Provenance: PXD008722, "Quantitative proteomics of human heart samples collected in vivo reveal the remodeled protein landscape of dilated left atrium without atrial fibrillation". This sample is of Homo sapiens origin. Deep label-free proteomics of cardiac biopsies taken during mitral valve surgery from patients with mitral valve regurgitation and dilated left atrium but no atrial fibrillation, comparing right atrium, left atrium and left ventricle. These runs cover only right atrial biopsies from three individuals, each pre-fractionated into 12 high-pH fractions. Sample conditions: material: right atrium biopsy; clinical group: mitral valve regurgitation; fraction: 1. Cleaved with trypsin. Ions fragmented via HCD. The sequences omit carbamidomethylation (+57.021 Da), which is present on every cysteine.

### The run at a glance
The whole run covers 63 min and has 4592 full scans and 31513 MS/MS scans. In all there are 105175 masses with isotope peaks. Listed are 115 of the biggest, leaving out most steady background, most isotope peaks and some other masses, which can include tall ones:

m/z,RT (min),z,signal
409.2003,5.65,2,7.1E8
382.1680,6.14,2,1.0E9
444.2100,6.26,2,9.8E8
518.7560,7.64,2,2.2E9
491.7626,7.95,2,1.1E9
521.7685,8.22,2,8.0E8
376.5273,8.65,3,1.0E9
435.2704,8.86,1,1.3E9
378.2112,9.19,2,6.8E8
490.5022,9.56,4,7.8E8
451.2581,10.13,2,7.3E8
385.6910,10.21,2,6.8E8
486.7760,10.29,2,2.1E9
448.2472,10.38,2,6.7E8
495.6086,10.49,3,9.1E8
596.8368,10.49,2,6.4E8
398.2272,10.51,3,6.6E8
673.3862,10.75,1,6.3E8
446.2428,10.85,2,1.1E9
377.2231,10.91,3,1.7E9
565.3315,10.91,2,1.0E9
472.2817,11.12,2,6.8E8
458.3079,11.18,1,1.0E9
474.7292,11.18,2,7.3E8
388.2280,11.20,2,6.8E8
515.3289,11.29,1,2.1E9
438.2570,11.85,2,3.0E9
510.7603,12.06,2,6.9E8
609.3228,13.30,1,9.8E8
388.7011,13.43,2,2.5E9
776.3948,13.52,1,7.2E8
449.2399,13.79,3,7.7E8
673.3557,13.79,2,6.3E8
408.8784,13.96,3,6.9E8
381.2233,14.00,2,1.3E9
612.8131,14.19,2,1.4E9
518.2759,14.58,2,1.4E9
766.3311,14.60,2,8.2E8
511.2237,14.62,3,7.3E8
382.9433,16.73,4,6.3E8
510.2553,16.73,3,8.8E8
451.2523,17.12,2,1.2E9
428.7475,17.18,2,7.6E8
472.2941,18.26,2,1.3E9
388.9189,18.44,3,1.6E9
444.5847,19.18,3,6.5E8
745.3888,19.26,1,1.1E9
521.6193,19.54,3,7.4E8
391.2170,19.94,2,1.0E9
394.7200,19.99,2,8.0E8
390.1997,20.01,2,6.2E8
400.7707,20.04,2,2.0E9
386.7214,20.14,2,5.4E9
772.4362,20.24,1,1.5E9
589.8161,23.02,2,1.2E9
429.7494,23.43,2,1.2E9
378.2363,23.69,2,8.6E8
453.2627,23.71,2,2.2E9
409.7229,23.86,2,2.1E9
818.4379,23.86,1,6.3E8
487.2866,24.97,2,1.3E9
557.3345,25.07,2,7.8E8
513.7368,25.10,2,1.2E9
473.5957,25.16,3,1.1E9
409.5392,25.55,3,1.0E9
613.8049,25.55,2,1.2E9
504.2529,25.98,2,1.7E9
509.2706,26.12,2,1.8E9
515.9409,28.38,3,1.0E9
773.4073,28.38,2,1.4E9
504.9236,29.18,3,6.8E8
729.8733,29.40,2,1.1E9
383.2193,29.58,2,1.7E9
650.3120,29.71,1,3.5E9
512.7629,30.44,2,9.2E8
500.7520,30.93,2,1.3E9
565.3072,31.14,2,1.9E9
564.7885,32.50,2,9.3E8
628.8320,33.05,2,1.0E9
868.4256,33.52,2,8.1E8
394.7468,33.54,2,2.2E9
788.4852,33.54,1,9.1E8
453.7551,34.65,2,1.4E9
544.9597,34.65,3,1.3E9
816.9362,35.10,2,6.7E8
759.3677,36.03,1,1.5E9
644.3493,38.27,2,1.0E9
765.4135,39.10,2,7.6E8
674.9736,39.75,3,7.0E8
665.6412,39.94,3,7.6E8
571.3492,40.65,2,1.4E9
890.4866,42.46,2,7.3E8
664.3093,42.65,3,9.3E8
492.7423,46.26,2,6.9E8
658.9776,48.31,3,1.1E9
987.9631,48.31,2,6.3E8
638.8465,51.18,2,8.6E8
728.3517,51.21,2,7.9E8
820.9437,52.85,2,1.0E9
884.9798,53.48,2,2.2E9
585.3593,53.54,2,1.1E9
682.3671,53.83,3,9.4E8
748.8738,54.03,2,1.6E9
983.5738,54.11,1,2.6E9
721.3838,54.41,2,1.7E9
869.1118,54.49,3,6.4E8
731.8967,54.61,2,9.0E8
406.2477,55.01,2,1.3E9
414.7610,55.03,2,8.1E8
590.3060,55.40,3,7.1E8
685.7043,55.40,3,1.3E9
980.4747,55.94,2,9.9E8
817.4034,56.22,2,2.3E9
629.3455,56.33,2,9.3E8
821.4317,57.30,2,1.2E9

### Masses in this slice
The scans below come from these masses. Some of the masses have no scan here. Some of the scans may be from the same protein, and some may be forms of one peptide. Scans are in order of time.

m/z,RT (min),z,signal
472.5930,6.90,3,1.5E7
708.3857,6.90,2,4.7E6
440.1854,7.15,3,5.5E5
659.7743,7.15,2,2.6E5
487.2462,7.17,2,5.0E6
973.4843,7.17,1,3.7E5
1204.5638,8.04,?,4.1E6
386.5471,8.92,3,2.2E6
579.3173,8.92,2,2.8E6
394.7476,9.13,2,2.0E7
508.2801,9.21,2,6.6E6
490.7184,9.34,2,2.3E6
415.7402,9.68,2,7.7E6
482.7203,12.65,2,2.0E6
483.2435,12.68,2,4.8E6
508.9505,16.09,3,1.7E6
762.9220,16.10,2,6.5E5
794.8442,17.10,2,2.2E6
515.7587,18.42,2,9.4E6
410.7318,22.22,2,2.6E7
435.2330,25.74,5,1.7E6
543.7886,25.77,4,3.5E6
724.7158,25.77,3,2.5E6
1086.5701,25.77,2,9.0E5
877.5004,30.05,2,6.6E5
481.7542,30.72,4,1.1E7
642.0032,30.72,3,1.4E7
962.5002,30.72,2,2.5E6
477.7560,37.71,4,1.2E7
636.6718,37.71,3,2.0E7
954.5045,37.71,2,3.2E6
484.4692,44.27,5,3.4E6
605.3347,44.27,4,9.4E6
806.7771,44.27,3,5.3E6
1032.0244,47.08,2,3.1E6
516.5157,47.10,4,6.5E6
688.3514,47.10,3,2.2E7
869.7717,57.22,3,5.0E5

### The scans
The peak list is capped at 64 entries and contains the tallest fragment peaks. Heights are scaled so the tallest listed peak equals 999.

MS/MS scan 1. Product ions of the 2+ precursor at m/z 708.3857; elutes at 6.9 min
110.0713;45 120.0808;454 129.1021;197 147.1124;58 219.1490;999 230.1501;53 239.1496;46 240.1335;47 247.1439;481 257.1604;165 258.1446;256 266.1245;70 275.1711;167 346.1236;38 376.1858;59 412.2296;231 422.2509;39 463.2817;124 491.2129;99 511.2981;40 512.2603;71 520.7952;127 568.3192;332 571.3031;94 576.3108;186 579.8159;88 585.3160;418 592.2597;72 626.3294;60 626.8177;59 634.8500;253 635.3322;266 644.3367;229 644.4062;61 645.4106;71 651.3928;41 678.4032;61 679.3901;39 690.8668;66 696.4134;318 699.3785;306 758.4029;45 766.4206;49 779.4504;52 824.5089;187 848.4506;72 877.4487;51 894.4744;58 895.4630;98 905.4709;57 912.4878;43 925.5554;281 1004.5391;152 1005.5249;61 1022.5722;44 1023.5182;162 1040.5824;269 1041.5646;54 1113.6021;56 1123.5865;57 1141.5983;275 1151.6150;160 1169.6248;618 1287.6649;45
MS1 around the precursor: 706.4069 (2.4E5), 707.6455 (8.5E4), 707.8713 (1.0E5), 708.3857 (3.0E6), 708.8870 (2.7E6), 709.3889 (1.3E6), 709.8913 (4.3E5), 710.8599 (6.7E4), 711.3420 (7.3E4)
Assigned peaks: 147.1124 y1, 275.1711 y2, 412.2296 y3, 511.2981 y4, 568.3192 y5, 696.4134 y6, 824.5089 y7, 925.5554 y8, 463.2817 y8++, 1040.5824 y9, 520.7952 y9++, 1169.6248 y10, 585.3160 y10++, 634.8500 y11++, 247.1439 b2, 376.1858 b3, 491.2129 b4, 592.2597 b5, 848.4506 b7, 905.4709 b8, 1004.5391 b9, 1141.5983 b10, 571.3031 b10++, 635.3322 b11++, 129.1021 y1-H2O, 257.1604 y2-H2O, 258.1446 y2-NH3, 679.3901 y6-NH3, 1022.5722 y9-H2O, 1151.6150 y10-H2O, 576.3108 y10-H2O++, 1123.5865 b10-H2O, 626.3294 b11-H2O++, 626.8177 b11-NH3++, 219.1490 a2, 1113.6021 a10, 699.3785 p-H2O++, 230.1501 internal TK, 266.1245 internal HQ, 346.1236 internal EDT, 422.2509 internal KGVH, 110.0713 imm(H), 120.0808 imm(F)
Suggested sequence: FVEDTKKGVHQK - 99%
From: Carbonyl reductase [NADPH] 1 (CBR1, P16152)

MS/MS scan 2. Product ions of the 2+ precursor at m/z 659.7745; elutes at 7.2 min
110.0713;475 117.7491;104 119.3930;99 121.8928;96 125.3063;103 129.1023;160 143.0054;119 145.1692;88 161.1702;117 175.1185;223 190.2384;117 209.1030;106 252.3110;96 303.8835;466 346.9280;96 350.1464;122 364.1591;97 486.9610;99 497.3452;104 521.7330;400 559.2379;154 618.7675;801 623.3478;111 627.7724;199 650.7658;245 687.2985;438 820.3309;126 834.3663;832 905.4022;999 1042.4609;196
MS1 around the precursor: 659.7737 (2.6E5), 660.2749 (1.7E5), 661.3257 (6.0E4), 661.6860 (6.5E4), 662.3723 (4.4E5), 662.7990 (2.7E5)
Assigned peaks: 175.1185 y1, 559.2379 y4, 687.2985 y5, 834.3663 y6, 905.4022 y7, 1042.4609 y8, 521.7330 y8++, 350.1464 b3-CH4SO, 627.7724 p-CH4SO++, 650.7658 p-H2O++, 209.1030 internal HA, 110.0713 imm(H)
Suggested sequence: EM[Oxidation]HAFQCSHR - 99%
From: Phenazine biosynthesis-like domain-containing protein (PBLD, P30039)

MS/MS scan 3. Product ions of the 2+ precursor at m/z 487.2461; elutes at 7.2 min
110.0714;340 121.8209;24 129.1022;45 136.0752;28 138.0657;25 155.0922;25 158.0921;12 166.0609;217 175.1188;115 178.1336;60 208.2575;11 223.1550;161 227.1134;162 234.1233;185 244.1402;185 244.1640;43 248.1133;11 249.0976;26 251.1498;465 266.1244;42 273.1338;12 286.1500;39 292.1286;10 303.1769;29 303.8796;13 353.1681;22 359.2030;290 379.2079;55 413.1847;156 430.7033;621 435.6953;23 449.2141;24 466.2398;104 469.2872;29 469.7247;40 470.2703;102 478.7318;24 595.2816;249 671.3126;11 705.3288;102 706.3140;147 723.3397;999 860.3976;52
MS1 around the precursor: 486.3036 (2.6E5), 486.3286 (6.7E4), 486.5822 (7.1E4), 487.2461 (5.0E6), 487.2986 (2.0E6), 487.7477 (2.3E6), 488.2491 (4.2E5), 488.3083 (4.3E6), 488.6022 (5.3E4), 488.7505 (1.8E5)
Assigned peaks: 175.1188 y1, 303.1769 y2, 466.2398 y3, 595.2816 y4, 723.3397 y5, 860.3976 y6, 430.7033 y6++, 251.1498 b2, 379.2079 b3, 671.3126 b5, 158.0921 y1-NH3, 286.1500 y2-NH3, 449.2141 y3-NH3, 705.3288 y5-H2O, 706.3140 y5-NH3, 353.1681 y5-H2O++, 223.1550 a2, 478.7318 p-NH3++, 266.1244 internal HQ, 292.1286 internal YQ, 110.0714 imm(H), 136.0752 imm(Y)
Suggested sequence: LHQEYQR - 99%
From: Nesprin-1 (SYNE1, Q8NF91)

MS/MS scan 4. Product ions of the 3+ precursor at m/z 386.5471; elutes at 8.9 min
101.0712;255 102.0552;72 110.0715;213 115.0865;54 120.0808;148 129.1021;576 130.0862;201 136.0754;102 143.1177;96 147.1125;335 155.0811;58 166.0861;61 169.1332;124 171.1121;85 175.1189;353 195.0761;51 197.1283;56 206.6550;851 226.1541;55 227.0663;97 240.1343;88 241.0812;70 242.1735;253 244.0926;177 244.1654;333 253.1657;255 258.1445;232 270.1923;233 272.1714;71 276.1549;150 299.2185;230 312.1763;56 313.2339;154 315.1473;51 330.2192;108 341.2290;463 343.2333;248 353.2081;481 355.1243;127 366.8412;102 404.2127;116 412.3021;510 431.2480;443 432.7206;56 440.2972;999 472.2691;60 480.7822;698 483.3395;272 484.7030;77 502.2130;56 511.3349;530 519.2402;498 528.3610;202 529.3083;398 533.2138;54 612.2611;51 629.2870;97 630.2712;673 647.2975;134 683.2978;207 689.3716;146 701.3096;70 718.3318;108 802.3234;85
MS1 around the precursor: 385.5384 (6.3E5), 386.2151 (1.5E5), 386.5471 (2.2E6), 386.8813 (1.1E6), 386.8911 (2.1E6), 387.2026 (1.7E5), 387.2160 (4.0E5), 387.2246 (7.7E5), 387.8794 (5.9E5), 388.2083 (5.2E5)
Assigned peaks: 147.1125 y1, 276.1549 y2, 404.2127 y3, 519.2402 y4, 647.2975 y5, 718.3318 y6, 270.1923 b2, 341.2290 b3, 440.2972 b4, 511.3349 b5, 129.1021 y1-H2O, 130.0862 y1-NH3, 258.1445 y2-H2O, 502.2130 y4-NH3, 629.2870 y5-H2O, 630.2712 y5-NH3, 315.1473 y5-H2O++, 701.3096 y6-NH3, 253.1657 b2-NH3, 313.2339 a3, 412.3021 a4, 483.3395 a5, 101.0712 imm(Q), 102.0552 imm(E)
Suggested sequence: LRAVAQDQEK - 99%
From: Nesprin-1 (SYNE1, Q8NF91)

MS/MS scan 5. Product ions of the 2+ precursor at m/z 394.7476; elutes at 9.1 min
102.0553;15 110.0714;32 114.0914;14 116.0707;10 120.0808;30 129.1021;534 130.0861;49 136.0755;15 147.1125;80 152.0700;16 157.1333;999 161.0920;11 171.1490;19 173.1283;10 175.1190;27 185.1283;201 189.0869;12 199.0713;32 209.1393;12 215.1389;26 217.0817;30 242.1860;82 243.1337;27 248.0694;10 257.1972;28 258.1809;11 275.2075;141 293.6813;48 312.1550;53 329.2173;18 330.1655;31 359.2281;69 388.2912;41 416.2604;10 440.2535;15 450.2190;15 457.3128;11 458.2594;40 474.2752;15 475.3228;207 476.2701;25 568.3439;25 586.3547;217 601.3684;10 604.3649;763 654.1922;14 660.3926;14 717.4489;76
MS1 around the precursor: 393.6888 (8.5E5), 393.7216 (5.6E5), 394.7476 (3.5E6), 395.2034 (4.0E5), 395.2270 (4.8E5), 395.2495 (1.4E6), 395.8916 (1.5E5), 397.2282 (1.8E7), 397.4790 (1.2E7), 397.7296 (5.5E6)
Assigned peaks: 147.1125 y1, 275.2075 y2, 475.3228 y4, 604.3649 y5, 717.4489 y6, 359.2281 y6++, 185.1283 b2, 129.1021 y1-H2O, 130.0861 y1-NH3, 257.1972 y2-H2O, 258.1809 y2-NH3, 457.3128 y4-H2O, 586.3547 y5-H2O, 293.6813 y5-H2O++, 157.1333 a2, 215.1389 internal LE-CO, 243.1337 internal LE, 312.1550 internal ETV-H2O, 329.2173 internal TVK, 330.1655 internal ETV, 458.2594 internal ETVK, 102.0553 imm(E)
Suggested sequence: ALETVKK - 80%

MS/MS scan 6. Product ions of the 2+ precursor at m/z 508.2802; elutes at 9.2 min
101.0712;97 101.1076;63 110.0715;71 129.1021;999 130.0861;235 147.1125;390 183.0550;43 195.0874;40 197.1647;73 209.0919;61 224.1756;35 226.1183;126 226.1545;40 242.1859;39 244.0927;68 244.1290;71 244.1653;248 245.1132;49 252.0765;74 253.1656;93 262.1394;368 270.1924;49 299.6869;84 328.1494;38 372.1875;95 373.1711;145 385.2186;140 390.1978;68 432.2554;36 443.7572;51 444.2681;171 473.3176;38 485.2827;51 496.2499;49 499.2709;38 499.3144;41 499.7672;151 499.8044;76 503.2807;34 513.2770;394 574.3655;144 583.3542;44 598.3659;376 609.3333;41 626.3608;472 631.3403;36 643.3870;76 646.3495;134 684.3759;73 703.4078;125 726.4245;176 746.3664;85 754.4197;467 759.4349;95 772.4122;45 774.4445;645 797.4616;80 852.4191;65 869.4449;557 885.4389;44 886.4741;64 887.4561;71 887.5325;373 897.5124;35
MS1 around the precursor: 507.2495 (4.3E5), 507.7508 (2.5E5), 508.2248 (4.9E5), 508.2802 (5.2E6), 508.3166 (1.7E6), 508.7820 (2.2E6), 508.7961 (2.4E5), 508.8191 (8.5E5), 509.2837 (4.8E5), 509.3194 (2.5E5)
Assigned peaks: 147.1125 y1, 262.1394 y2, 390.1978 y3, 503.2807 y4, 631.3403 y5, 746.3664 y6, 270.1924 b2, 385.2186 b3, 513.2770 b4, 626.3608 b5, 754.4197 b6, 869.4449 b7, 129.1021 y1-H2O, 130.0861 y1-NH3, 244.1290 y2-H2O, 245.1132 y2-NH3, 372.1875 y3-H2O, 373.1711 y3-NH3, 885.4389 y7-NH3, 253.1656 b2-NH3, 496.2499 b4-NH3, 609.3333 b5-NH3, 852.4191 b7-NH3, 485.2827 a4, 598.3659 a5, 726.4245 a6, 499.2709 p-H2O++, 499.7672 p-NH3++, 244.0927 internal DQ, 101.0712 imm(Q), 101.1076 imm(K)
Suggested sequence: IRDQIQDK - 99%
From: Nesprin-1 (SYNE1, Q8NF91)

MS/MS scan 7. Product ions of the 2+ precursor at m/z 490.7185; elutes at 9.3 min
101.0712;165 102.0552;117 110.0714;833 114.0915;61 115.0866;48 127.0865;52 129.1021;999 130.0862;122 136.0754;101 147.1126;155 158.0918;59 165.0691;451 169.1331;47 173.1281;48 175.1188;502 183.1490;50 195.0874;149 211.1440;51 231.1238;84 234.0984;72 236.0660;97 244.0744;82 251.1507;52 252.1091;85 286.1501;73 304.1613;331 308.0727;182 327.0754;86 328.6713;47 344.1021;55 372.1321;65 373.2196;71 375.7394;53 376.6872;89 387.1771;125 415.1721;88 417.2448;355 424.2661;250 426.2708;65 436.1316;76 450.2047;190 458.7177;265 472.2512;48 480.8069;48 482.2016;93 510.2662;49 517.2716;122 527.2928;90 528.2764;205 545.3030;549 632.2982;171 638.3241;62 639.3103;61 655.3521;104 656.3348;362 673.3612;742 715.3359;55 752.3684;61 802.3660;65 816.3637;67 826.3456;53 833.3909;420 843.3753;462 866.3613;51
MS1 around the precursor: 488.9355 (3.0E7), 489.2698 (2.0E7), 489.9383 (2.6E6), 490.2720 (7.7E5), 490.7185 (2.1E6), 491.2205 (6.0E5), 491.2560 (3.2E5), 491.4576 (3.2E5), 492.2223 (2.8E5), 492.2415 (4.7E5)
Assigned peaks: 175.1188 y1, 304.1613 y2, 417.2448 y3, 545.3030 y4, 673.3612 y5, 833.3909 y6, 308.0727 b2, 436.1316 b3, 158.0918 y1-NH3, 286.1501 y2-H2O, 527.2928 y4-H2O, 528.2764 y4-NH3, 655.3521 y5-H2O, 656.3348 y5-NH3, 328.6713 y5-NH3++, 816.3637 y6-NH3, 244.0744 b2-CH4SO, 372.1321 b3-CH4SO, 458.7177 p-CH4SO++, 482.2016 p-NH3++, 101.0712 imm(Q), 102.0552 imm(E)
Suggested sequence: M[Oxidation]CQQLER - 99%
From: Nesprin-1 (SYNE1, Q8NF91)

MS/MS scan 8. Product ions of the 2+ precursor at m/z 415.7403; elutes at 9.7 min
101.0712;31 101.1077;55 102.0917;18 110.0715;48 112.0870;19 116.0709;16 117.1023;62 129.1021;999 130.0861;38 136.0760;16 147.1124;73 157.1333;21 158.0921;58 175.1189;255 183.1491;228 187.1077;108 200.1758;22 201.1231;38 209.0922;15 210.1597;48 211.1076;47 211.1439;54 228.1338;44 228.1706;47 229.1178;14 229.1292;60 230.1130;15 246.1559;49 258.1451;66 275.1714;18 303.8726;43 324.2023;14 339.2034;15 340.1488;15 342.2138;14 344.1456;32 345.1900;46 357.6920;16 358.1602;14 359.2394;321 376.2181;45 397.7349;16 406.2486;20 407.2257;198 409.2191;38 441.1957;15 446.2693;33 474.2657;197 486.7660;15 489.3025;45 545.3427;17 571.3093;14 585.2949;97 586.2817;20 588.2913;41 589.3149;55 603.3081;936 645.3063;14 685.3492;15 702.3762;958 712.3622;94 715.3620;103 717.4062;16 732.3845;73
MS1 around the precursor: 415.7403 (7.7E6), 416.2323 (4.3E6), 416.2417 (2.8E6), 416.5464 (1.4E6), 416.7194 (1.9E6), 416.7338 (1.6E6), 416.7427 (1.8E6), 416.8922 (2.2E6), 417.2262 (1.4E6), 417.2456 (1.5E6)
Assigned peaks: 175.1189 y1, 246.1559 y2, 359.2394 y3, 474.2657 y4, 603.3081 y5, 702.3762 y6, 228.1706 b2, 158.0921 y1-NH3, 229.1292 y2-NH3, 342.2138 y3-NH3, 585.2949 y5-H2O, 586.2817 y5-NH3, 685.3492 y6-NH3, 210.1597 b2-H2O, 211.1439 b2-NH3, 339.2034 b3-H2O, 101.1077 a1, 200.1758 a2, 407.2257 p-NH3++, 201.1231 internal VE-CO, 211.1076 internal VE-H2O, 229.1178 internal VE, 340.1488 internal EDL-H2O, 344.1456 internal VED, 358.1602 internal EDL, 112.0870 imm(R-NH3)
Suggested sequence: KVEDLAR - 99%
From: ATP-dependent RNA helicase DDX18 (DDX18, Q9NVP1)

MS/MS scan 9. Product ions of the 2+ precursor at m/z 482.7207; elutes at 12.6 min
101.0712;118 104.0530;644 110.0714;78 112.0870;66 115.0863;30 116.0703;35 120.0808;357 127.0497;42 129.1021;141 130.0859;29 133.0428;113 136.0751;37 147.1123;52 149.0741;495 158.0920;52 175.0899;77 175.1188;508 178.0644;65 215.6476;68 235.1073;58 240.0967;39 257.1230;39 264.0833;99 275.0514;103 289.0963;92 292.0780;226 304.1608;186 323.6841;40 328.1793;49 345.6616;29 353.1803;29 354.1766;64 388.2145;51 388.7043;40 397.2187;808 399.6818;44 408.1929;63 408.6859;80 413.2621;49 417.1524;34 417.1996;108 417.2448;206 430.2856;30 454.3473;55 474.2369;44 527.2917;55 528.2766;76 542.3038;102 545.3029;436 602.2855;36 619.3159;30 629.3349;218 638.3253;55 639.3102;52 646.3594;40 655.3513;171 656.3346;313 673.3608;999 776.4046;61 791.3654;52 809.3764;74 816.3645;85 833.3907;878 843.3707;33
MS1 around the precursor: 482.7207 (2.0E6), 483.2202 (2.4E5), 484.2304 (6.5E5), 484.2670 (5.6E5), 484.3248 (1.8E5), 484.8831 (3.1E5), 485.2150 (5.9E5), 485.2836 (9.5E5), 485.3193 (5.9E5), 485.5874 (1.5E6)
Compared with scan 7, the neutral mass is about 16.00 Da lighter. The peaks in common include scan 7's y1, y2, y3, y4, y5 and y6. Shifted by that mass: scan 7's b2 to 292.0780.
Assigned peaks: 175.1188 y1, 304.1608 y2, 417.2448 y3, 545.3029 y4, 673.3608 y5, 833.3907 y6, 417.1996 y6++, 292.0780 b2, 158.0920 y1-NH3, 527.2917 y4-H2O, 528.2766 y4-NH3, 655.3513 y5-H2O, 656.3346 y5-NH3, 328.1793 y5-H2O++, 816.3645 y6-NH3, 408.1929 y6-H2O++, 408.6859 y6-NH3++, 264.0833 a2, 257.1230 internal QQ, 289.0963 internal CQ, 417.1524 internal CQQ, 101.0712 imm(Q), 104.0530 imm(M), 112.0870 imm(R-NH3), 133.0428 imm(C(cam))
Suggested sequence: MCQQLER - 99%
From: Nesprin-1 (SYNE1, Q8NF91)

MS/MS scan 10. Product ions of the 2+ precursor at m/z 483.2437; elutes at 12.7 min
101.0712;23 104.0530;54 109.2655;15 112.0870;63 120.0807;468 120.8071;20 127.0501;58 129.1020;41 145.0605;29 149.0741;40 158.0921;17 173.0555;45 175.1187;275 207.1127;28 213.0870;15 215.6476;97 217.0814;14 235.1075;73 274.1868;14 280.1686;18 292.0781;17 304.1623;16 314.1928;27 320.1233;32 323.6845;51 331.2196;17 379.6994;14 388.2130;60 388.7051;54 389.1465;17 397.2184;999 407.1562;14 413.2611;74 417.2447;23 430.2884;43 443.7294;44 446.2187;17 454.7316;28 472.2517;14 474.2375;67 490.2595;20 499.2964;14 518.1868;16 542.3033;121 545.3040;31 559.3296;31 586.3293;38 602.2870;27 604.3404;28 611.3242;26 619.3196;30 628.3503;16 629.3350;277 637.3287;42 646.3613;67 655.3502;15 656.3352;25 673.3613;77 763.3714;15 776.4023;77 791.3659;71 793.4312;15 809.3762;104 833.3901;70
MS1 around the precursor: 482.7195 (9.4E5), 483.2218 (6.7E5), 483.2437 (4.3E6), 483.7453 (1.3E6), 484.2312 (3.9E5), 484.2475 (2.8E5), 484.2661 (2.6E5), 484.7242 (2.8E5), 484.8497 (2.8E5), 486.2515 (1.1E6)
Assigned peaks: 175.1187 y1, 331.2196 y2, 430.2884 y3, 559.3296 y4, 280.1686 y4++, 646.3613 y5, 323.6845 y5++, 793.4312 y6, 397.2184 y6++, 454.7316 y7++, 173.0555 b2, 320.1233 b3, 407.1562 b4, 791.3659 b7, 158.0921 y1-NH3, 314.1928 y2-NH3, 413.2611 y3-NH3, 542.3033 y4-NH3, 628.3503 y5-H2O, 629.3350 y5-NH3, 776.4023 y6-NH3, 388.2130 y6-H2O++, 388.7051 y6-NH3++, 446.2187 y7-NH3++, 389.1465 b4-H2O, 518.1868 b5-H2O, 145.0605 a2, 763.3714 a7, 474.2375 p-H2O++, 207.1127 internal FS-CO, 217.0814 internal SE, 235.1075 internal FS, 472.2517 internal SEVR, 112.0870 imm(R-NH3), 120.0807 imm(F)
Suggested sequence: GDFSEVRR - 99%
From: Protein adenylyltransferase SelO, mitochondrial (SELENOO, Q9BVL4)
Further peaks fit a co-eluting peptide: MCQQLER, 2+, precursor 482.72. Ions: 292.0781 b2, 304.1623 y2, 417.2447 y3, 545.3040 y4, 673.3613 y5, 833.3901 y6

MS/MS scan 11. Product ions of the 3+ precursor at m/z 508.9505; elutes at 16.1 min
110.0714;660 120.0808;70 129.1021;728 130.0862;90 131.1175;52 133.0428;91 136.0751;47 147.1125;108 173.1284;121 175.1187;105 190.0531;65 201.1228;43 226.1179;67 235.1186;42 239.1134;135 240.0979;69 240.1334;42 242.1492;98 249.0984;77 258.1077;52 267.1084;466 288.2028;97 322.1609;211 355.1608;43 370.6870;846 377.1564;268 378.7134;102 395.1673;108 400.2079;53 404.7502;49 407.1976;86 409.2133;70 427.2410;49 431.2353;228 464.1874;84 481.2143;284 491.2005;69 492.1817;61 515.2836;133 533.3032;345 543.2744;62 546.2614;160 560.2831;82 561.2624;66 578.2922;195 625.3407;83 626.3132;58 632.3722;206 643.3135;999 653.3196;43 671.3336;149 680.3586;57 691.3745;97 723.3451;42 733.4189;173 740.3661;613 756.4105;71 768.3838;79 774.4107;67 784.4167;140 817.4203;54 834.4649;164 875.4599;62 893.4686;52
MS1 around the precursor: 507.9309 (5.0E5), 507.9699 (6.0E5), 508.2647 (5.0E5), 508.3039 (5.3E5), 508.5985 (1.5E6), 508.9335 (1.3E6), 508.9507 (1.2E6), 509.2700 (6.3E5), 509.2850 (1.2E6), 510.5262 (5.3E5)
Assigned peaks: 147.1125 y1, 533.3032 y5, 632.3722 y6, 733.4189 y7, 834.4649 y8, 625.3407 y12++, 578.2922 b5, 691.3745 b6, 893.4686 b8, 129.1021 y1-H2O, 130.0862 y1-NH3, 560.2831 b5-H2O, 561.2624 b5-NH3, 774.4107 b7-H2O, 875.4599 b8-H2O, 120.0808 imm(F)
Suggested sequence: KFTNSLTTVGSNKK - 99%
From: Protein NOXP20 (FAM114A1, Q8IWE2)

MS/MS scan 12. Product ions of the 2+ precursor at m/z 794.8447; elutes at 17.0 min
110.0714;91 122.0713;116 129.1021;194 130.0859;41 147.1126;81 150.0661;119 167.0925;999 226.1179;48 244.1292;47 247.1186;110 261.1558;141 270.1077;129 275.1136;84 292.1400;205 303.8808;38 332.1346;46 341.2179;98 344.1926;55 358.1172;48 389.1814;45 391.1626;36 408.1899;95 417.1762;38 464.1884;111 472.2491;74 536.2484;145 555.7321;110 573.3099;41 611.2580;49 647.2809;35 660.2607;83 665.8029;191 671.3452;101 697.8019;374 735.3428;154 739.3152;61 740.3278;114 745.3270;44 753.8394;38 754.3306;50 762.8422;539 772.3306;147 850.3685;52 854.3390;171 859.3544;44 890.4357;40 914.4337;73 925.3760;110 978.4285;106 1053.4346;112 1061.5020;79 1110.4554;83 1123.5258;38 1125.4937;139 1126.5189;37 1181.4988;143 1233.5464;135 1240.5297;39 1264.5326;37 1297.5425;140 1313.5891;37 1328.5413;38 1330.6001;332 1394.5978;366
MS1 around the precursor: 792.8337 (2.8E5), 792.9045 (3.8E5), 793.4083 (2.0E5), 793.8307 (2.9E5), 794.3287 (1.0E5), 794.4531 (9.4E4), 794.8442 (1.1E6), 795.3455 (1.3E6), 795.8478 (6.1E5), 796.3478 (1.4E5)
Assigned peaks: no ion series assigned
Suggested sequence: no peptide assigned

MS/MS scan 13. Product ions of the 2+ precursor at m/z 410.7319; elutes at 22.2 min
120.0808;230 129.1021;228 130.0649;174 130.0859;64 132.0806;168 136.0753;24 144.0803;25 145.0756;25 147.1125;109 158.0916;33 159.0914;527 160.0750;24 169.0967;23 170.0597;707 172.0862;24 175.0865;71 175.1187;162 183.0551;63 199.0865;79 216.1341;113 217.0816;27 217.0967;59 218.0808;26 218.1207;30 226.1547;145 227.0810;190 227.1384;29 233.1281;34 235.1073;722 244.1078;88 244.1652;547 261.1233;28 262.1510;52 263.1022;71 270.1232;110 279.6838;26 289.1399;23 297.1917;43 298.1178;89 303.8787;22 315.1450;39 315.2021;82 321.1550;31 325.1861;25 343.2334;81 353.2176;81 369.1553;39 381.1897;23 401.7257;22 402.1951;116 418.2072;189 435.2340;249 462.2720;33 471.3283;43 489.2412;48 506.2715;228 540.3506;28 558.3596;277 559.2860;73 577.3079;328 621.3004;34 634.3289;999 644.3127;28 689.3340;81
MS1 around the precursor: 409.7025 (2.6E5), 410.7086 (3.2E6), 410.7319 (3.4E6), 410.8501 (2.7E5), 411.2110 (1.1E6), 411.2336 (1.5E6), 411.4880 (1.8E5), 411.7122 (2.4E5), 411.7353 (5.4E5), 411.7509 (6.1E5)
Assigned peaks: no ion series assigned
Suggested sequence: unidentified
A peptide near this m/z would explain some peaks: WGAAPYR, 2+, precursor 410.71. Ions: 175.1187 y1, 244.1078 b2, 315.1450 b3, 435.2340 y3, 506.2715 y4, 577.3079 y5, 634.3289 y6

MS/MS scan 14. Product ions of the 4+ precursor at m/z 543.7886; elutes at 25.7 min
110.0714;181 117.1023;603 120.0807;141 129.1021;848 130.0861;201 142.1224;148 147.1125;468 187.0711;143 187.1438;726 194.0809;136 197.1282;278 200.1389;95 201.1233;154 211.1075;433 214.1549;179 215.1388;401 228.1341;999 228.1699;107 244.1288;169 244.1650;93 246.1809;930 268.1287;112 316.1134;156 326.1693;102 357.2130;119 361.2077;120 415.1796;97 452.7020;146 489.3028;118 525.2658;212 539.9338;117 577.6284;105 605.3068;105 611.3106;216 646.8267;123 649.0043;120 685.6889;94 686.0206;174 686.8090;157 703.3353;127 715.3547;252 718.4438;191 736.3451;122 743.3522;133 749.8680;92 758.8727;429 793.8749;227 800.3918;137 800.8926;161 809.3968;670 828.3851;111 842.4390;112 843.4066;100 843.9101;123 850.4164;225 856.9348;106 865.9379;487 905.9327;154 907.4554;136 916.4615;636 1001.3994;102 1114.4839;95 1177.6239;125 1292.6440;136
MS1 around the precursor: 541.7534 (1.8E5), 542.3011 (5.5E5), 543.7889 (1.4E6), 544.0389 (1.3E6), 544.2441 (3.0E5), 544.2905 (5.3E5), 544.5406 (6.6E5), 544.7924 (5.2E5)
Assigned peaks: 147.1125 y1, 246.1809 y2, 361.2077 y3, 489.3028 y4, 718.4438 y6, 1177.6239 y10, 1292.6440 y11, 646.8267 y11++, 715.3547 y12++, 758.8727 y13++, 809.3968 y14++, 539.9338 y14+++, 865.9379 y15++, 577.6284 y15+++, 916.4615 y16++, 611.3106 y16+++, 649.0043 y17+++, 228.1341 b2, 129.1021 y1-H2O, 130.0861 y1-NH3, 228.1699 y2-H2O, 749.8680 y13-H2O++, 800.3918 y14-H2O++, 856.9348 y15-H2O++, 907.4554 y16-H2O++, 211.1075 b2-NH3, 200.1389 a2, 187.0711 internal GE, 187.1438 internal IT-CO, 197.1282 internal IT-H2O, 215.1388 internal IT, 244.1288 internal KD, 110.0714 imm(H), 800.8926 y14-H2O++ isotope
Suggested sequence: VQITLTSHDCGELTKKDVK - 99%
From: Pterin-4-alpha-carbinolamine dehydratase 2 (PCBD2, Q9H0N5)

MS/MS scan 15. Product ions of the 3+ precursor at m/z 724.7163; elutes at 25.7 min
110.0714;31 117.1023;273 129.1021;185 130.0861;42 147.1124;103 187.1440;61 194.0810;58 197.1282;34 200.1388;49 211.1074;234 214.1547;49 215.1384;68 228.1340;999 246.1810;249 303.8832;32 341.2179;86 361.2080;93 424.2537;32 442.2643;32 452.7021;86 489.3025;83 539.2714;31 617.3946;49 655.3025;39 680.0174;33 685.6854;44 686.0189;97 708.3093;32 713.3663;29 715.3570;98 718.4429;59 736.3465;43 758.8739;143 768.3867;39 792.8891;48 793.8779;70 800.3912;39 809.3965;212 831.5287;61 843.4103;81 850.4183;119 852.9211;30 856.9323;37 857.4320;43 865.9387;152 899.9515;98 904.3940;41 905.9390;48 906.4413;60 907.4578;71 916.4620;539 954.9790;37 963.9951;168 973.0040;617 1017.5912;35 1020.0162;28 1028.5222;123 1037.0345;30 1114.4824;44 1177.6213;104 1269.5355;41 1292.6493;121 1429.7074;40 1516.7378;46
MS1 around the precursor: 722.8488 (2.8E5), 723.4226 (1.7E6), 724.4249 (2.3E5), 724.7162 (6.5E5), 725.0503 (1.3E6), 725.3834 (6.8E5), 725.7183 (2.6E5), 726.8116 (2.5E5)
The same neutral mass as scan 14, in a different charge state and at about the same time. The peaks in common include scan 14's y6, y10, y11, y12++, y13++, y14++, y15++ and y16++.
Assigned peaks: 147.1124 y1, 246.1810 y2, 361.2080 y3, 489.3025 y4, 617.3946 y5, 718.4429 y6, 831.5287 y7, 1017.5912 y9, 1177.6213 y10, 1292.6493 y11, 1429.7074 y12, 715.3570 y12++, 1516.7378 y13, 758.8739 y13++, 809.3965 y14++, 865.9387 y15++, 916.4620 y16++, 973.0040 y17++, 1037.0345 y18++, 228.1340 b2, 341.2179 b3, 442.2643 b4, 129.1021 y1-H2O, 130.0861 y1-NH3, 800.3912 y14-H2O++, 856.9323 y15-H2O++, 857.4320 y15-NH3++, 907.4578 y16-H2O++, 1028.5222 y18-NH3++, 211.1074 b2-NH3, 424.2537 b4-H2O, 954.9790 b17-H2O++, 200.1388 a2, 187.1440 internal IT-CO, 197.1282 internal IT-H2O, 215.1384 internal IT, 110.0714 imm(H)
Suggested sequence: VQITLTSHDCGELTKKDVK - 99%
From: Pterin-4-alpha-carbinolamine dehydratase 2 (PCBD2, Q9H0N5)

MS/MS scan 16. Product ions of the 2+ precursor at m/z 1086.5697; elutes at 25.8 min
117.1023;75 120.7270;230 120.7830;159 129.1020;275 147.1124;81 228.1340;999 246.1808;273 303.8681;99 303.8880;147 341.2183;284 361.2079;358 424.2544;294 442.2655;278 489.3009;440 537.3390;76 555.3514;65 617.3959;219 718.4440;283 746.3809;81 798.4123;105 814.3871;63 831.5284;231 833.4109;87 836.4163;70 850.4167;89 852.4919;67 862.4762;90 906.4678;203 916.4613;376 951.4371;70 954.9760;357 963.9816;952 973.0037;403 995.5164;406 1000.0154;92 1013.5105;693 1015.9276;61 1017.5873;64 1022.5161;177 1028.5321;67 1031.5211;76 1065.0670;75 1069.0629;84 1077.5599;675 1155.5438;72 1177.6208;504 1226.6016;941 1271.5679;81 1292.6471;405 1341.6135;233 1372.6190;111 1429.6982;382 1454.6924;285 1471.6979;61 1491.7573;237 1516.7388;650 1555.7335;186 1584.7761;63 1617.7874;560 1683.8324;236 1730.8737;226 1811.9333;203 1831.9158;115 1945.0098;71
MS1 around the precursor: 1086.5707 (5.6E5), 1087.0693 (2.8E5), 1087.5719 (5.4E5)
The same neutral mass as scan 14, in a different charge state and at about the same time. The peaks in common include scan 14's y1, y2, y3, y4, y6, y10, y11 and y16++.
Assigned peaks: 147.1124 y1, 246.1808 y2, 361.2079 y3, 489.3009 y4, 617.3959 y5, 718.4440 y6, 831.5284 y7, 1017.5873 y9, 1177.6208 y10, 1292.6471 y11, 1429.6982 y12, 1516.7388 y13, 1617.7874 y14, 1730.8737 y15, 1831.9158 y16, 916.4613 y16++, 1945.0098 y17, 973.0037 y17++, 228.1340 b2, 341.2183 b3, 442.2655 b4, 555.3514 b5, 995.5164 b9, 1155.5438 b10, 1341.6135 b12, 1454.6924 b13, 1555.7335 b14, 1683.8324 b15, 1811.9333 b16, 906.4678 b16++, 963.9816 b17++, 1013.5105 b18++, 129.1020 y1-H2O, 424.2544 b4-H2O, 537.3390 b5-H2O, 862.4762 b8-H2O, 833.4109 b15-H2O++, 954.9760 b17-H2O++, 1077.5599 p-H2O++
Suggested sequence: VQITLTSHDCGELTKKDVK - 99%
From: Pterin-4-alpha-carbinolamine dehydratase 2 (PCBD2, Q9H0N5)

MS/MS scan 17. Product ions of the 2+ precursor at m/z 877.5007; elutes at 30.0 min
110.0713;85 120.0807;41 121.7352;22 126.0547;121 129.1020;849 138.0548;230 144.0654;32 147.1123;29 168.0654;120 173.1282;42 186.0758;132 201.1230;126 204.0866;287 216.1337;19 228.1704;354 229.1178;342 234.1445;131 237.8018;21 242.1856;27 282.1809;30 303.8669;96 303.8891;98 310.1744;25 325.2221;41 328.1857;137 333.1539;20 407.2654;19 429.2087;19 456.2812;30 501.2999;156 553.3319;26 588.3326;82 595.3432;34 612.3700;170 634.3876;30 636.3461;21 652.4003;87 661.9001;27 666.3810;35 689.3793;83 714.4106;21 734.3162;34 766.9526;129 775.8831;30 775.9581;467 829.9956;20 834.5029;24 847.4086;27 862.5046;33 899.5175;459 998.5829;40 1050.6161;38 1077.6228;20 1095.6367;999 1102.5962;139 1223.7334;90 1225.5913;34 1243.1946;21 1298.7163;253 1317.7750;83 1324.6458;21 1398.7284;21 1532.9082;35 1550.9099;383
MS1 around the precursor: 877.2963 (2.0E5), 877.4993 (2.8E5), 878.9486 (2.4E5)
Assigned peaks: 147.1123 y1, 234.1445 y2, 501.2999 y5, 588.3326 y6, 689.3793 y7, 899.5175 y9, 998.5829 y10, 1095.6367 y11, 1223.7334 y12, 612.3700 y12++, 661.9001 y13++, 229.1178 b2, 328.1857 b3, 456.2812 b4, 553.3319 b5, 652.4003 b6, 1050.6161 b10, 1317.7750 b13, 129.1020 y1-H2O, 216.1337 y2-H2O, 1077.6228 y11-H2O, 310.1744 b3-H2O, 634.3876 b6-H2O, 201.1230 a2, 138.0548 oxonium HexNAc fragment, 144.0654 oxonium HexNAc fragment, 168.0654 oxonium HexNAc-2H2O, 186.0758 oxonium HexNAc-H2O, 204.0866 oxonium HexNAc, 775.9581 Y0++, 1550.9099 Y0, 228.1704 internal VK, 325.2221 internal VKP, 407.2654 internal PVPI, 595.3432 internal PVPITS
Suggested sequence: EVVKPVPITSPAVSK with O-linked sugar of composition HexNAc1 (+203.079 Da) (unlocalised) - 90%
From: PDZ and LIM domain protein 5 (PDLIM5, Q96HC4)

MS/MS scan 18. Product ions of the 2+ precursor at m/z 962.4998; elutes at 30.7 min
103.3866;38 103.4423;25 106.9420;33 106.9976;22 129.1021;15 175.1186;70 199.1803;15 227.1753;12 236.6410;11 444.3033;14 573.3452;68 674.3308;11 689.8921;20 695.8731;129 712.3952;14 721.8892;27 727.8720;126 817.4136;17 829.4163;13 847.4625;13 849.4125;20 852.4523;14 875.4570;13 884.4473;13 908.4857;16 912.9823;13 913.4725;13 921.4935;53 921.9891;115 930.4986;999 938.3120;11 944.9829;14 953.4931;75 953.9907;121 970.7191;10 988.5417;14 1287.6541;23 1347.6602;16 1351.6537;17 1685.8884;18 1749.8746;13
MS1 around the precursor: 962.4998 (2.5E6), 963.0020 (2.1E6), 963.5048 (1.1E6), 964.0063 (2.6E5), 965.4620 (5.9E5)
Assigned peaks: 175.1186 y1, 444.3033 y3, 573.3452 y4, 727.8720 y11++, 849.4125 y14++, 227.1753 b2, 712.3952 b7, 875.4570 b8, 988.5417 b9, 1351.6537 b12, 1749.8746 b15, 695.8731 y11-CH4SO++, 817.4136 y14-CH4SO++, 1287.6541 b12-CH4SO, 1685.8884 b15-CH4SO, 199.1803 a2, 847.4625 a8, 930.4986 p-CH4SO++, 953.4931 p-H2O++, 953.9907 p-NH3++
Suggested sequence: ILAGDKNYITM[Oxidation]DELRR - 99%
From: Alpha-actinin-1 (ACTN1, P12814)

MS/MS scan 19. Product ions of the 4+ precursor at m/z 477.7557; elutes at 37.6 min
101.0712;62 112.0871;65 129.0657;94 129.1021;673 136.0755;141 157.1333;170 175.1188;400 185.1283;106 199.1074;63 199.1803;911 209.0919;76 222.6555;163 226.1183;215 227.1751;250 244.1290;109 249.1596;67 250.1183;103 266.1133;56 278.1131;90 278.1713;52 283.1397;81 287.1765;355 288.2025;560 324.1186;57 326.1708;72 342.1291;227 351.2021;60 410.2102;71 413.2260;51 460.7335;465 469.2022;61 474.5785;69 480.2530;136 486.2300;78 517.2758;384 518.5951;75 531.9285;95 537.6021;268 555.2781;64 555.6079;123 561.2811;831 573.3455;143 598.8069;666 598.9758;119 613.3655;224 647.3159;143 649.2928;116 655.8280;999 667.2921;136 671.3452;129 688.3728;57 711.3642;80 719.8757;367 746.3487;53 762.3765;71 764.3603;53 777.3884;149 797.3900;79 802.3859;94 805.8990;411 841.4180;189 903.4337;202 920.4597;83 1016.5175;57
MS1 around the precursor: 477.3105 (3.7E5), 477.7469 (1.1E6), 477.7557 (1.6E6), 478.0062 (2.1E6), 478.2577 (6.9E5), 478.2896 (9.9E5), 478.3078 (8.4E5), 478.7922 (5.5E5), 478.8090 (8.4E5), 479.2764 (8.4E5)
Compared with scan 18, this peptide measures about 15.99 Da lighter. Shared peaks include that scan's b2, y1 and y4. Shifted by that mass, divided by the ion's charge: that scan's y11++ to 719.8757, y14++ to 841.4180.
Assigned peaks: 175.1188 y1, 222.6555 y3++, 573.3455 y4, 287.1765 y4++, 688.3728 y5, 410.2102 y6++, 920.4597 y7, 460.7335 y7++, 517.2758 y8++, 598.8069 y9++, 655.8280 y10++, 719.8757 y11++, 480.2530 y11+++, 777.3884 y12++, 518.5951 y12+++, 805.8990 y13++, 537.6021 y13+++, 841.4180 y14++, 561.2811 y14+++, 598.9758 y15+++, 227.1751 b2, 278.1713 y4-H2O++, 671.3452 y5-NH3, 802.3859 y6-NH3, 903.4337 y7-NH3, 1016.5175 y8-NH3, 647.3159 y10-NH3++, 711.3642 y11-NH3++, 797.3900 y13-NH3++, 199.1803 a2, 101.0712 internal AG-CO, 129.0657 internal AG, 157.1333 internal LA-CO, 185.1283 internal LA, 244.1290 internal DK, 250.1183 internal NY-CO, 278.1131 internal NY, 112.0871 imm(R-NH3), 136.0755 imm(Y)
Suggested sequence: ILAGDKNYITMDELRR - 99%
From: Alpha-actinin-1 (ACTN1, P12814)

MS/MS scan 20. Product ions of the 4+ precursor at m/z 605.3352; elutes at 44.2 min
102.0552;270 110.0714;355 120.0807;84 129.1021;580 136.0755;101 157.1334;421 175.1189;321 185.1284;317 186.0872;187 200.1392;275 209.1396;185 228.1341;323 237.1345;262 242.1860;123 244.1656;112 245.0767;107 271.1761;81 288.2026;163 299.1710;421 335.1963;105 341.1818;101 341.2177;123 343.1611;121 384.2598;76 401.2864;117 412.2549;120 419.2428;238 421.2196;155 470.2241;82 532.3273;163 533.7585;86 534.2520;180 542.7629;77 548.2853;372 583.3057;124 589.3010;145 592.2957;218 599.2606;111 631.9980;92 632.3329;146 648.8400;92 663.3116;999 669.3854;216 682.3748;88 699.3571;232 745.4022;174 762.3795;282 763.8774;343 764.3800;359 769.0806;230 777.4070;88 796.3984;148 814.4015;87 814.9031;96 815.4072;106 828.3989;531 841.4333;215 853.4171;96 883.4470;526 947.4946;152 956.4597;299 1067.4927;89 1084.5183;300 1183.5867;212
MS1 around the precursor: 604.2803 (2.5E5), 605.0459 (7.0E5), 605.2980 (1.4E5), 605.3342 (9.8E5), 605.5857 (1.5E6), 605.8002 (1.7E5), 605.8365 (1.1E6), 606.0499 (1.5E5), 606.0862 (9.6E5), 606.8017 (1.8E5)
Assigned peaks: 175.1189 y1, 288.2026 y2, 401.2864 y3, 532.3273 y4, 669.3854 y5, 335.1963 y5++, 841.4333 y7, 421.2196 y7++, 956.4597 y8, 1084.5183 y9, 542.7629 y9++, 1183.5867 y10, 592.2957 y10++, 648.8400 y11++, 777.4070 y13++, 883.4470 y15++, 589.3010 y15+++, 947.4946 y16++, 631.9980 y16+++, 745.4022 y19+++, 769.0806 y20+++, 185.1284 b2, 299.1710 b3, 412.2549 b4, 384.2598 y3-NH3, 470.2241 y8-NH3++, 1067.4927 y9-NH3, 533.7585 y9-H2O++, 534.2520 y9-NH3++, 157.1334 a2, 271.1761 a3, 186.0872 internal AN, 200.1392 internal NL-CO, 228.1341 internal NL, 242.1860 internal LK, 341.1818 internal KPD, 341.2177 internal NLL, 343.1611 internal VQD, 583.3057 internal PDKEI, 682.3748 internal PDKEIV, 102.0552 imm(E), 110.0714 imm(H), 632.3329 y16+++ isotope
Suggested sequence: IANLLKPDKEIVQDGDHMIIR - 99%
From: Retinol-binding protein 1 (RBP1, P09455)

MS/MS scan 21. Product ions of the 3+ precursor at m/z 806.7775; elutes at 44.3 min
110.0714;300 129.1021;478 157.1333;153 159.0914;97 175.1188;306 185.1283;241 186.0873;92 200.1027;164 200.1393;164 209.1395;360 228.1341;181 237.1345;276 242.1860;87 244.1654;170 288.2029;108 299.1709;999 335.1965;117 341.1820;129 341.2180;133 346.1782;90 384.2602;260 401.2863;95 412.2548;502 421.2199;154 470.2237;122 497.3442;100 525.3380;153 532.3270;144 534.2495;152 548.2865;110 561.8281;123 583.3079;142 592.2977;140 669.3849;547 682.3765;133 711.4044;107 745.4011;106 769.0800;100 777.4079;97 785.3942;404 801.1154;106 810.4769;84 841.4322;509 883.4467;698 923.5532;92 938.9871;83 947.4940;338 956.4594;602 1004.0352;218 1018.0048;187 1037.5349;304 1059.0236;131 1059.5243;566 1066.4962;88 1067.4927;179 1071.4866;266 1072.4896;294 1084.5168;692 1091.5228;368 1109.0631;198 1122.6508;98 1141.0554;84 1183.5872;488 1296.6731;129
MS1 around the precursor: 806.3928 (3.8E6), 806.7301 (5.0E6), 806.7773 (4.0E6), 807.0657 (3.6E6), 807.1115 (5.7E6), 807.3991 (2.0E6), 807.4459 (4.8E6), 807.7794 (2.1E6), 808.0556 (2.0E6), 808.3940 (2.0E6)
The same neutral mass as scan 20, at another charge and at about the same time. Shared peaks include scan 20's y9, y10, y10++, y13++, y15++, y16++, y19+++ and y20+++.
Assigned peaks: 175.1188 y1, 288.2029 y2, 401.2863 y3, 532.3270 y4, 669.3849 y5, 335.1965 y5++, 841.4322 y7, 421.2199 y7++, 956.4594 y8, 1084.5168 y9, 1183.5872 y10, 592.2977 y10++, 1296.6731 y11, 777.4079 y13++, 883.4467 y15++, 947.4940 y16++, 1004.0352 y17++, 745.4011 y19+++, 769.0800 y20+++, 185.1283 b2, 299.1709 b3, 412.2548 b4, 525.3380 b5, 1122.6508 b10, 561.8281 b10++, 384.2602 y3-NH3, 470.2237 y8-NH3++, 1067.4927 y9-NH3, 534.2495 y9-NH3++, 938.9871 y16-NH3++, 157.1333 a2, 497.3442 a5, 186.0873 internal AN, 200.1393 internal NL-CO, 228.1341 internal NL, 242.1860 internal LK, 341.1820 internal KPD, 341.2180 internal NLL, 583.3079 internal PDKEI, 682.3765 internal PDKEIV, 110.0714 imm(H)
Suggested sequence: IANLLKPDKEIVQDGDHMIIR - 99%
From: Retinol-binding protein 1 (RBP1, P09455)

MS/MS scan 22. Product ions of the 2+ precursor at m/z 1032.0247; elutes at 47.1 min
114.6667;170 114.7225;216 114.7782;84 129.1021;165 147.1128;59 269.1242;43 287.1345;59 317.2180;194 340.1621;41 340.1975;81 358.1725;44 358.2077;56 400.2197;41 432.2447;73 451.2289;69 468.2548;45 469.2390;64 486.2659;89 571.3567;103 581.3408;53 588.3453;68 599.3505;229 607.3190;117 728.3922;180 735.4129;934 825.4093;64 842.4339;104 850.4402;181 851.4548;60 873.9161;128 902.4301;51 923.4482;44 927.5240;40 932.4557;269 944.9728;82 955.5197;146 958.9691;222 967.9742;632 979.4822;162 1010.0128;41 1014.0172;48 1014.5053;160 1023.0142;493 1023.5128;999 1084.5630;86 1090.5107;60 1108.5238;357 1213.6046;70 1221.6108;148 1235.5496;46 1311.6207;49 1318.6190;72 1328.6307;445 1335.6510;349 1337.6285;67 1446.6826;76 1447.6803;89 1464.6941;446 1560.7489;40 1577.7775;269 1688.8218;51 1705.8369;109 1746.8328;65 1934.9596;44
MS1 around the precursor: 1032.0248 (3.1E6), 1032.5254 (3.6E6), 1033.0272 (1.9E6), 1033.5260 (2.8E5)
Assigned peaks: 147.1128 y1, 317.2180 y3, 432.2447 y4, 588.3453 y5, 735.4129 y6, 850.4402 y7, 979.4822 y8, 1108.5238 y9, 1221.6108 y10, 1335.6510 y11, 1464.6941 y12, 1577.7775 y13, 1705.8369 y14, 932.4557 y16++, 967.9742 y17++, 358.2077 b4, 486.2659 b5, 599.3505 b6, 728.3922 b7, 842.4339 b8, 955.5197 b9, 1084.5630 b10, 1213.6046 b11, 1328.6307 b12, 1746.8328 b15, 873.9161 b15++, 902.4301 b16++, 958.9691 b17++, 129.1021 y1-H2O, 1090.5107 y9-H2O, 1318.6190 y11-NH3, 1446.6826 y12-H2O, 1447.6803 y12-NH3, 1560.7489 y13-NH3, 1688.8218 y14-NH3, 923.4482 y16-H2O++, 340.1975 b4-H2O, 468.2548 b5-H2O, 469.2390 b5-NH3, 581.3408 b6-H2O, 825.4093 b8-NH3, 571.3567 a6, 927.5240 a9, 1023.0142 p-H2O++, 1023.5128 p-NH3++, 269.1242 internal GTQ-H2O, 287.1345 internal GTQ, 358.1725 internal AGTQ, 400.2197 internal GTQI
Suggested sequence: KAGTQIENIEEDFRDGLK - 99%
From: Alpha-actinin-1 (ACTN1, P12814)

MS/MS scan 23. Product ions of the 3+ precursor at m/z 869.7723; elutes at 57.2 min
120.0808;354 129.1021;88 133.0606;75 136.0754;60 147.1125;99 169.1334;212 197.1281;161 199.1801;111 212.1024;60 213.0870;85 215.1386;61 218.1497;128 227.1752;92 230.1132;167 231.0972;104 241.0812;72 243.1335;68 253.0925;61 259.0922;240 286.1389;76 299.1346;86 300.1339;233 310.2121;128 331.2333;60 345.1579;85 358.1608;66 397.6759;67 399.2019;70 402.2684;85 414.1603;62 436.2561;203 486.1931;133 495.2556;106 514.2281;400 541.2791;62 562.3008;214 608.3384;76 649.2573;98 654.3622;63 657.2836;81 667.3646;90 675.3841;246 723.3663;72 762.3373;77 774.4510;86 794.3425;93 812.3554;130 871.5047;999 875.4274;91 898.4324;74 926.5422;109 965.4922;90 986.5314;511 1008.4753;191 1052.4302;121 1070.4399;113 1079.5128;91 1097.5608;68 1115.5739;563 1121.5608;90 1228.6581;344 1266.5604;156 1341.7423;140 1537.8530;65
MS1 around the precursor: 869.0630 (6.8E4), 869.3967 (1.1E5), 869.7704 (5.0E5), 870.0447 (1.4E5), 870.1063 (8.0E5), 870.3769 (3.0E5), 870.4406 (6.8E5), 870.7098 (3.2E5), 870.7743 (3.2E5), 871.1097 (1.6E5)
Assigned peaks: 147.1125 y1, 218.1497 y2, 331.2333 y3, 402.2684 y4, 562.3008 y5, 675.3841 y6, 774.4510 y7, 871.5047 y8, 436.2561 y8++, 986.5314 y9, 1115.5739 y10, 1228.6581 y11, 1341.7423 y12, 1537.8530 y14, 259.0922 b2, 657.2836 b5, 1070.4399 b9, 1266.5604 b11, 129.1021 y1-H2O, 1097.5608 y10-H2O, 241.0812 b2-H2O, 1052.4302 b9-H2O, 231.0972 a2, 169.1334 internal PV-CO, 197.1281 internal PV, 199.1801 internal LL-CO, 212.1024 internal PN, 213.0870 internal DP, 215.1386 internal LE-CO, 227.1752 internal LL, 243.1335 internal LE, 299.1346 internal PNS, 300.1339 internal PW[Oxidation], 310.2121 internal PVL, 345.1579 internal LCA, 358.1608 internal LED, 399.2019 internal PW[Oxidation]V, 414.1603 internal DPNS, 495.2556 internal PNSPV, 514.2281 internal PW[Oxidation]VD, 541.2791 internal PVLCA, 608.3384 internal PNSPVL, 654.3622 internal PVLCAL, 667.3646 internal PVLLED
Suggested sequence: EEPW[Oxidation]VDPNSPVLLEDPVLCALAK - 65% / EEP[Oxidation]WVDPNSPVLLEDPVLCALAK - 10%
From: Aldo-keto reductase family 1 member C1 (AKR1C1, Q04828) (or a close relative), if the peptide is right

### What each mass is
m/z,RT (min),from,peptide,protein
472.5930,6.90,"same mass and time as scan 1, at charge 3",FVEDTKKGVHQK,CBR1
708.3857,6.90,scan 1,FVEDTKKGVHQK,CBR1
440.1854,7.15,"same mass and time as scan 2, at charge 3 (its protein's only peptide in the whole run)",EM[Oxidation]HAFQCSHR,PBLD (rests on one peptide)
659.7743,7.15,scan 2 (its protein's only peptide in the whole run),EM[Oxidation]HAFQCSHR,PBLD (rests on one peptide)
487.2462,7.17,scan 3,LHQEYQR,SYNE1
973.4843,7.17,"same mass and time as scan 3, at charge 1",LHQEYQR,SYNE1
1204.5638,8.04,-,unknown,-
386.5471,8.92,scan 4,LRAVAQDQEK,SYNE1
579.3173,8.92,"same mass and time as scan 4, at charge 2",LRAVAQDQEK,SYNE1
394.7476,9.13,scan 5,ALETVKK (uncertain),-
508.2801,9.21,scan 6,IRDQIQDK,SYNE1
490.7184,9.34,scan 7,M[Oxidation]CQQLER,SYNE1
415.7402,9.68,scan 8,KVEDLAR,DDX18
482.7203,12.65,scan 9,MCQQLER,SYNE1
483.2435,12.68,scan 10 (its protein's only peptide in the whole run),GDFSEVRR,SELENOO (rests on one peptide)
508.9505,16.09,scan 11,KFTNSLTTVGSNKK,FAM114A1
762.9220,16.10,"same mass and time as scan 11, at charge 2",KFTNSLTTVGSNKK,FAM114A1
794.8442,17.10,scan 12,unknown,-
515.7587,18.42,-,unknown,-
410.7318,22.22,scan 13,unknown,-
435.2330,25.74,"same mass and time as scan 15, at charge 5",VQITLTSHDCGELTKKDVK,PCBD2
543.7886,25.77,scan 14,VQITLTSHDCGELTKKDVK,PCBD2
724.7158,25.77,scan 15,VQITLTSHDCGELTKKDVK,PCBD2
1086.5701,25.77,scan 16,VQITLTSHDCGELTKKDVK,PCBD2
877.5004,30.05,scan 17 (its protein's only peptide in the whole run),EVVKPVPITSPAVSK + O-linked sugar of composition HexNAc1 (+203.079 Da) (site open),PDLIM5 (rests on one peptide)
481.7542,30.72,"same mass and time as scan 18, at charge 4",ILAGDKNYITM[Oxidation]DELRR,ACTN1
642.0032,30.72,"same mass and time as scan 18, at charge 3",ILAGDKNYITM[Oxidation]DELRR,ACTN1
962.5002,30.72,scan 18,ILAGDKNYITM[Oxidation]DELRR,ACTN1
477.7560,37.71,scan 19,ILAGDKNYITMDELRR,ACTN1
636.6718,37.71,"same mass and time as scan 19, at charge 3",ILAGDKNYITMDELRR,ACTN1
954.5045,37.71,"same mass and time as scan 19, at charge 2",ILAGDKNYITMDELRR,ACTN1
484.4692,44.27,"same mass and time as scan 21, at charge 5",IANLLKPDKEIVQDGDHMIIR,RBP1
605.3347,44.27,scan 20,IANLLKPDKEIVQDGDHMIIR,RBP1
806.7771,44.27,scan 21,IANLLKPDKEIVQDGDHMIIR,RBP1
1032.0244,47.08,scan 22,KAGTQIENIEEDFRDGLK,ACTN1
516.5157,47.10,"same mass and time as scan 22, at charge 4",KAGTQIENIEEDFRDGLK,ACTN1
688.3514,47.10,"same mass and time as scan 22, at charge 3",KAGTQIENIEEDFRDGLK,ACTN1
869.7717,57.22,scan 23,EEPW[Oxidation]VDPNSPVLLEDPVLCALAK (uncertain),"AKR1C1 (or a close relative), if the peptide is right"

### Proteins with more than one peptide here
- Scans 3, 4, 6, 7 and 9: 4 peptides of Nesprin-1 (SYNE1, Q8NF91). These scans cover residues 3493-3499, 4786-4792, 5195-5204 and 5409-5416 of its 8797 residues.
- Scans 18, 19 and 22: 2 peptides of Alpha-actinin-1 (ACTN1, P12814). These scans cover residues 47-64 and 835-850 of its 892 residues.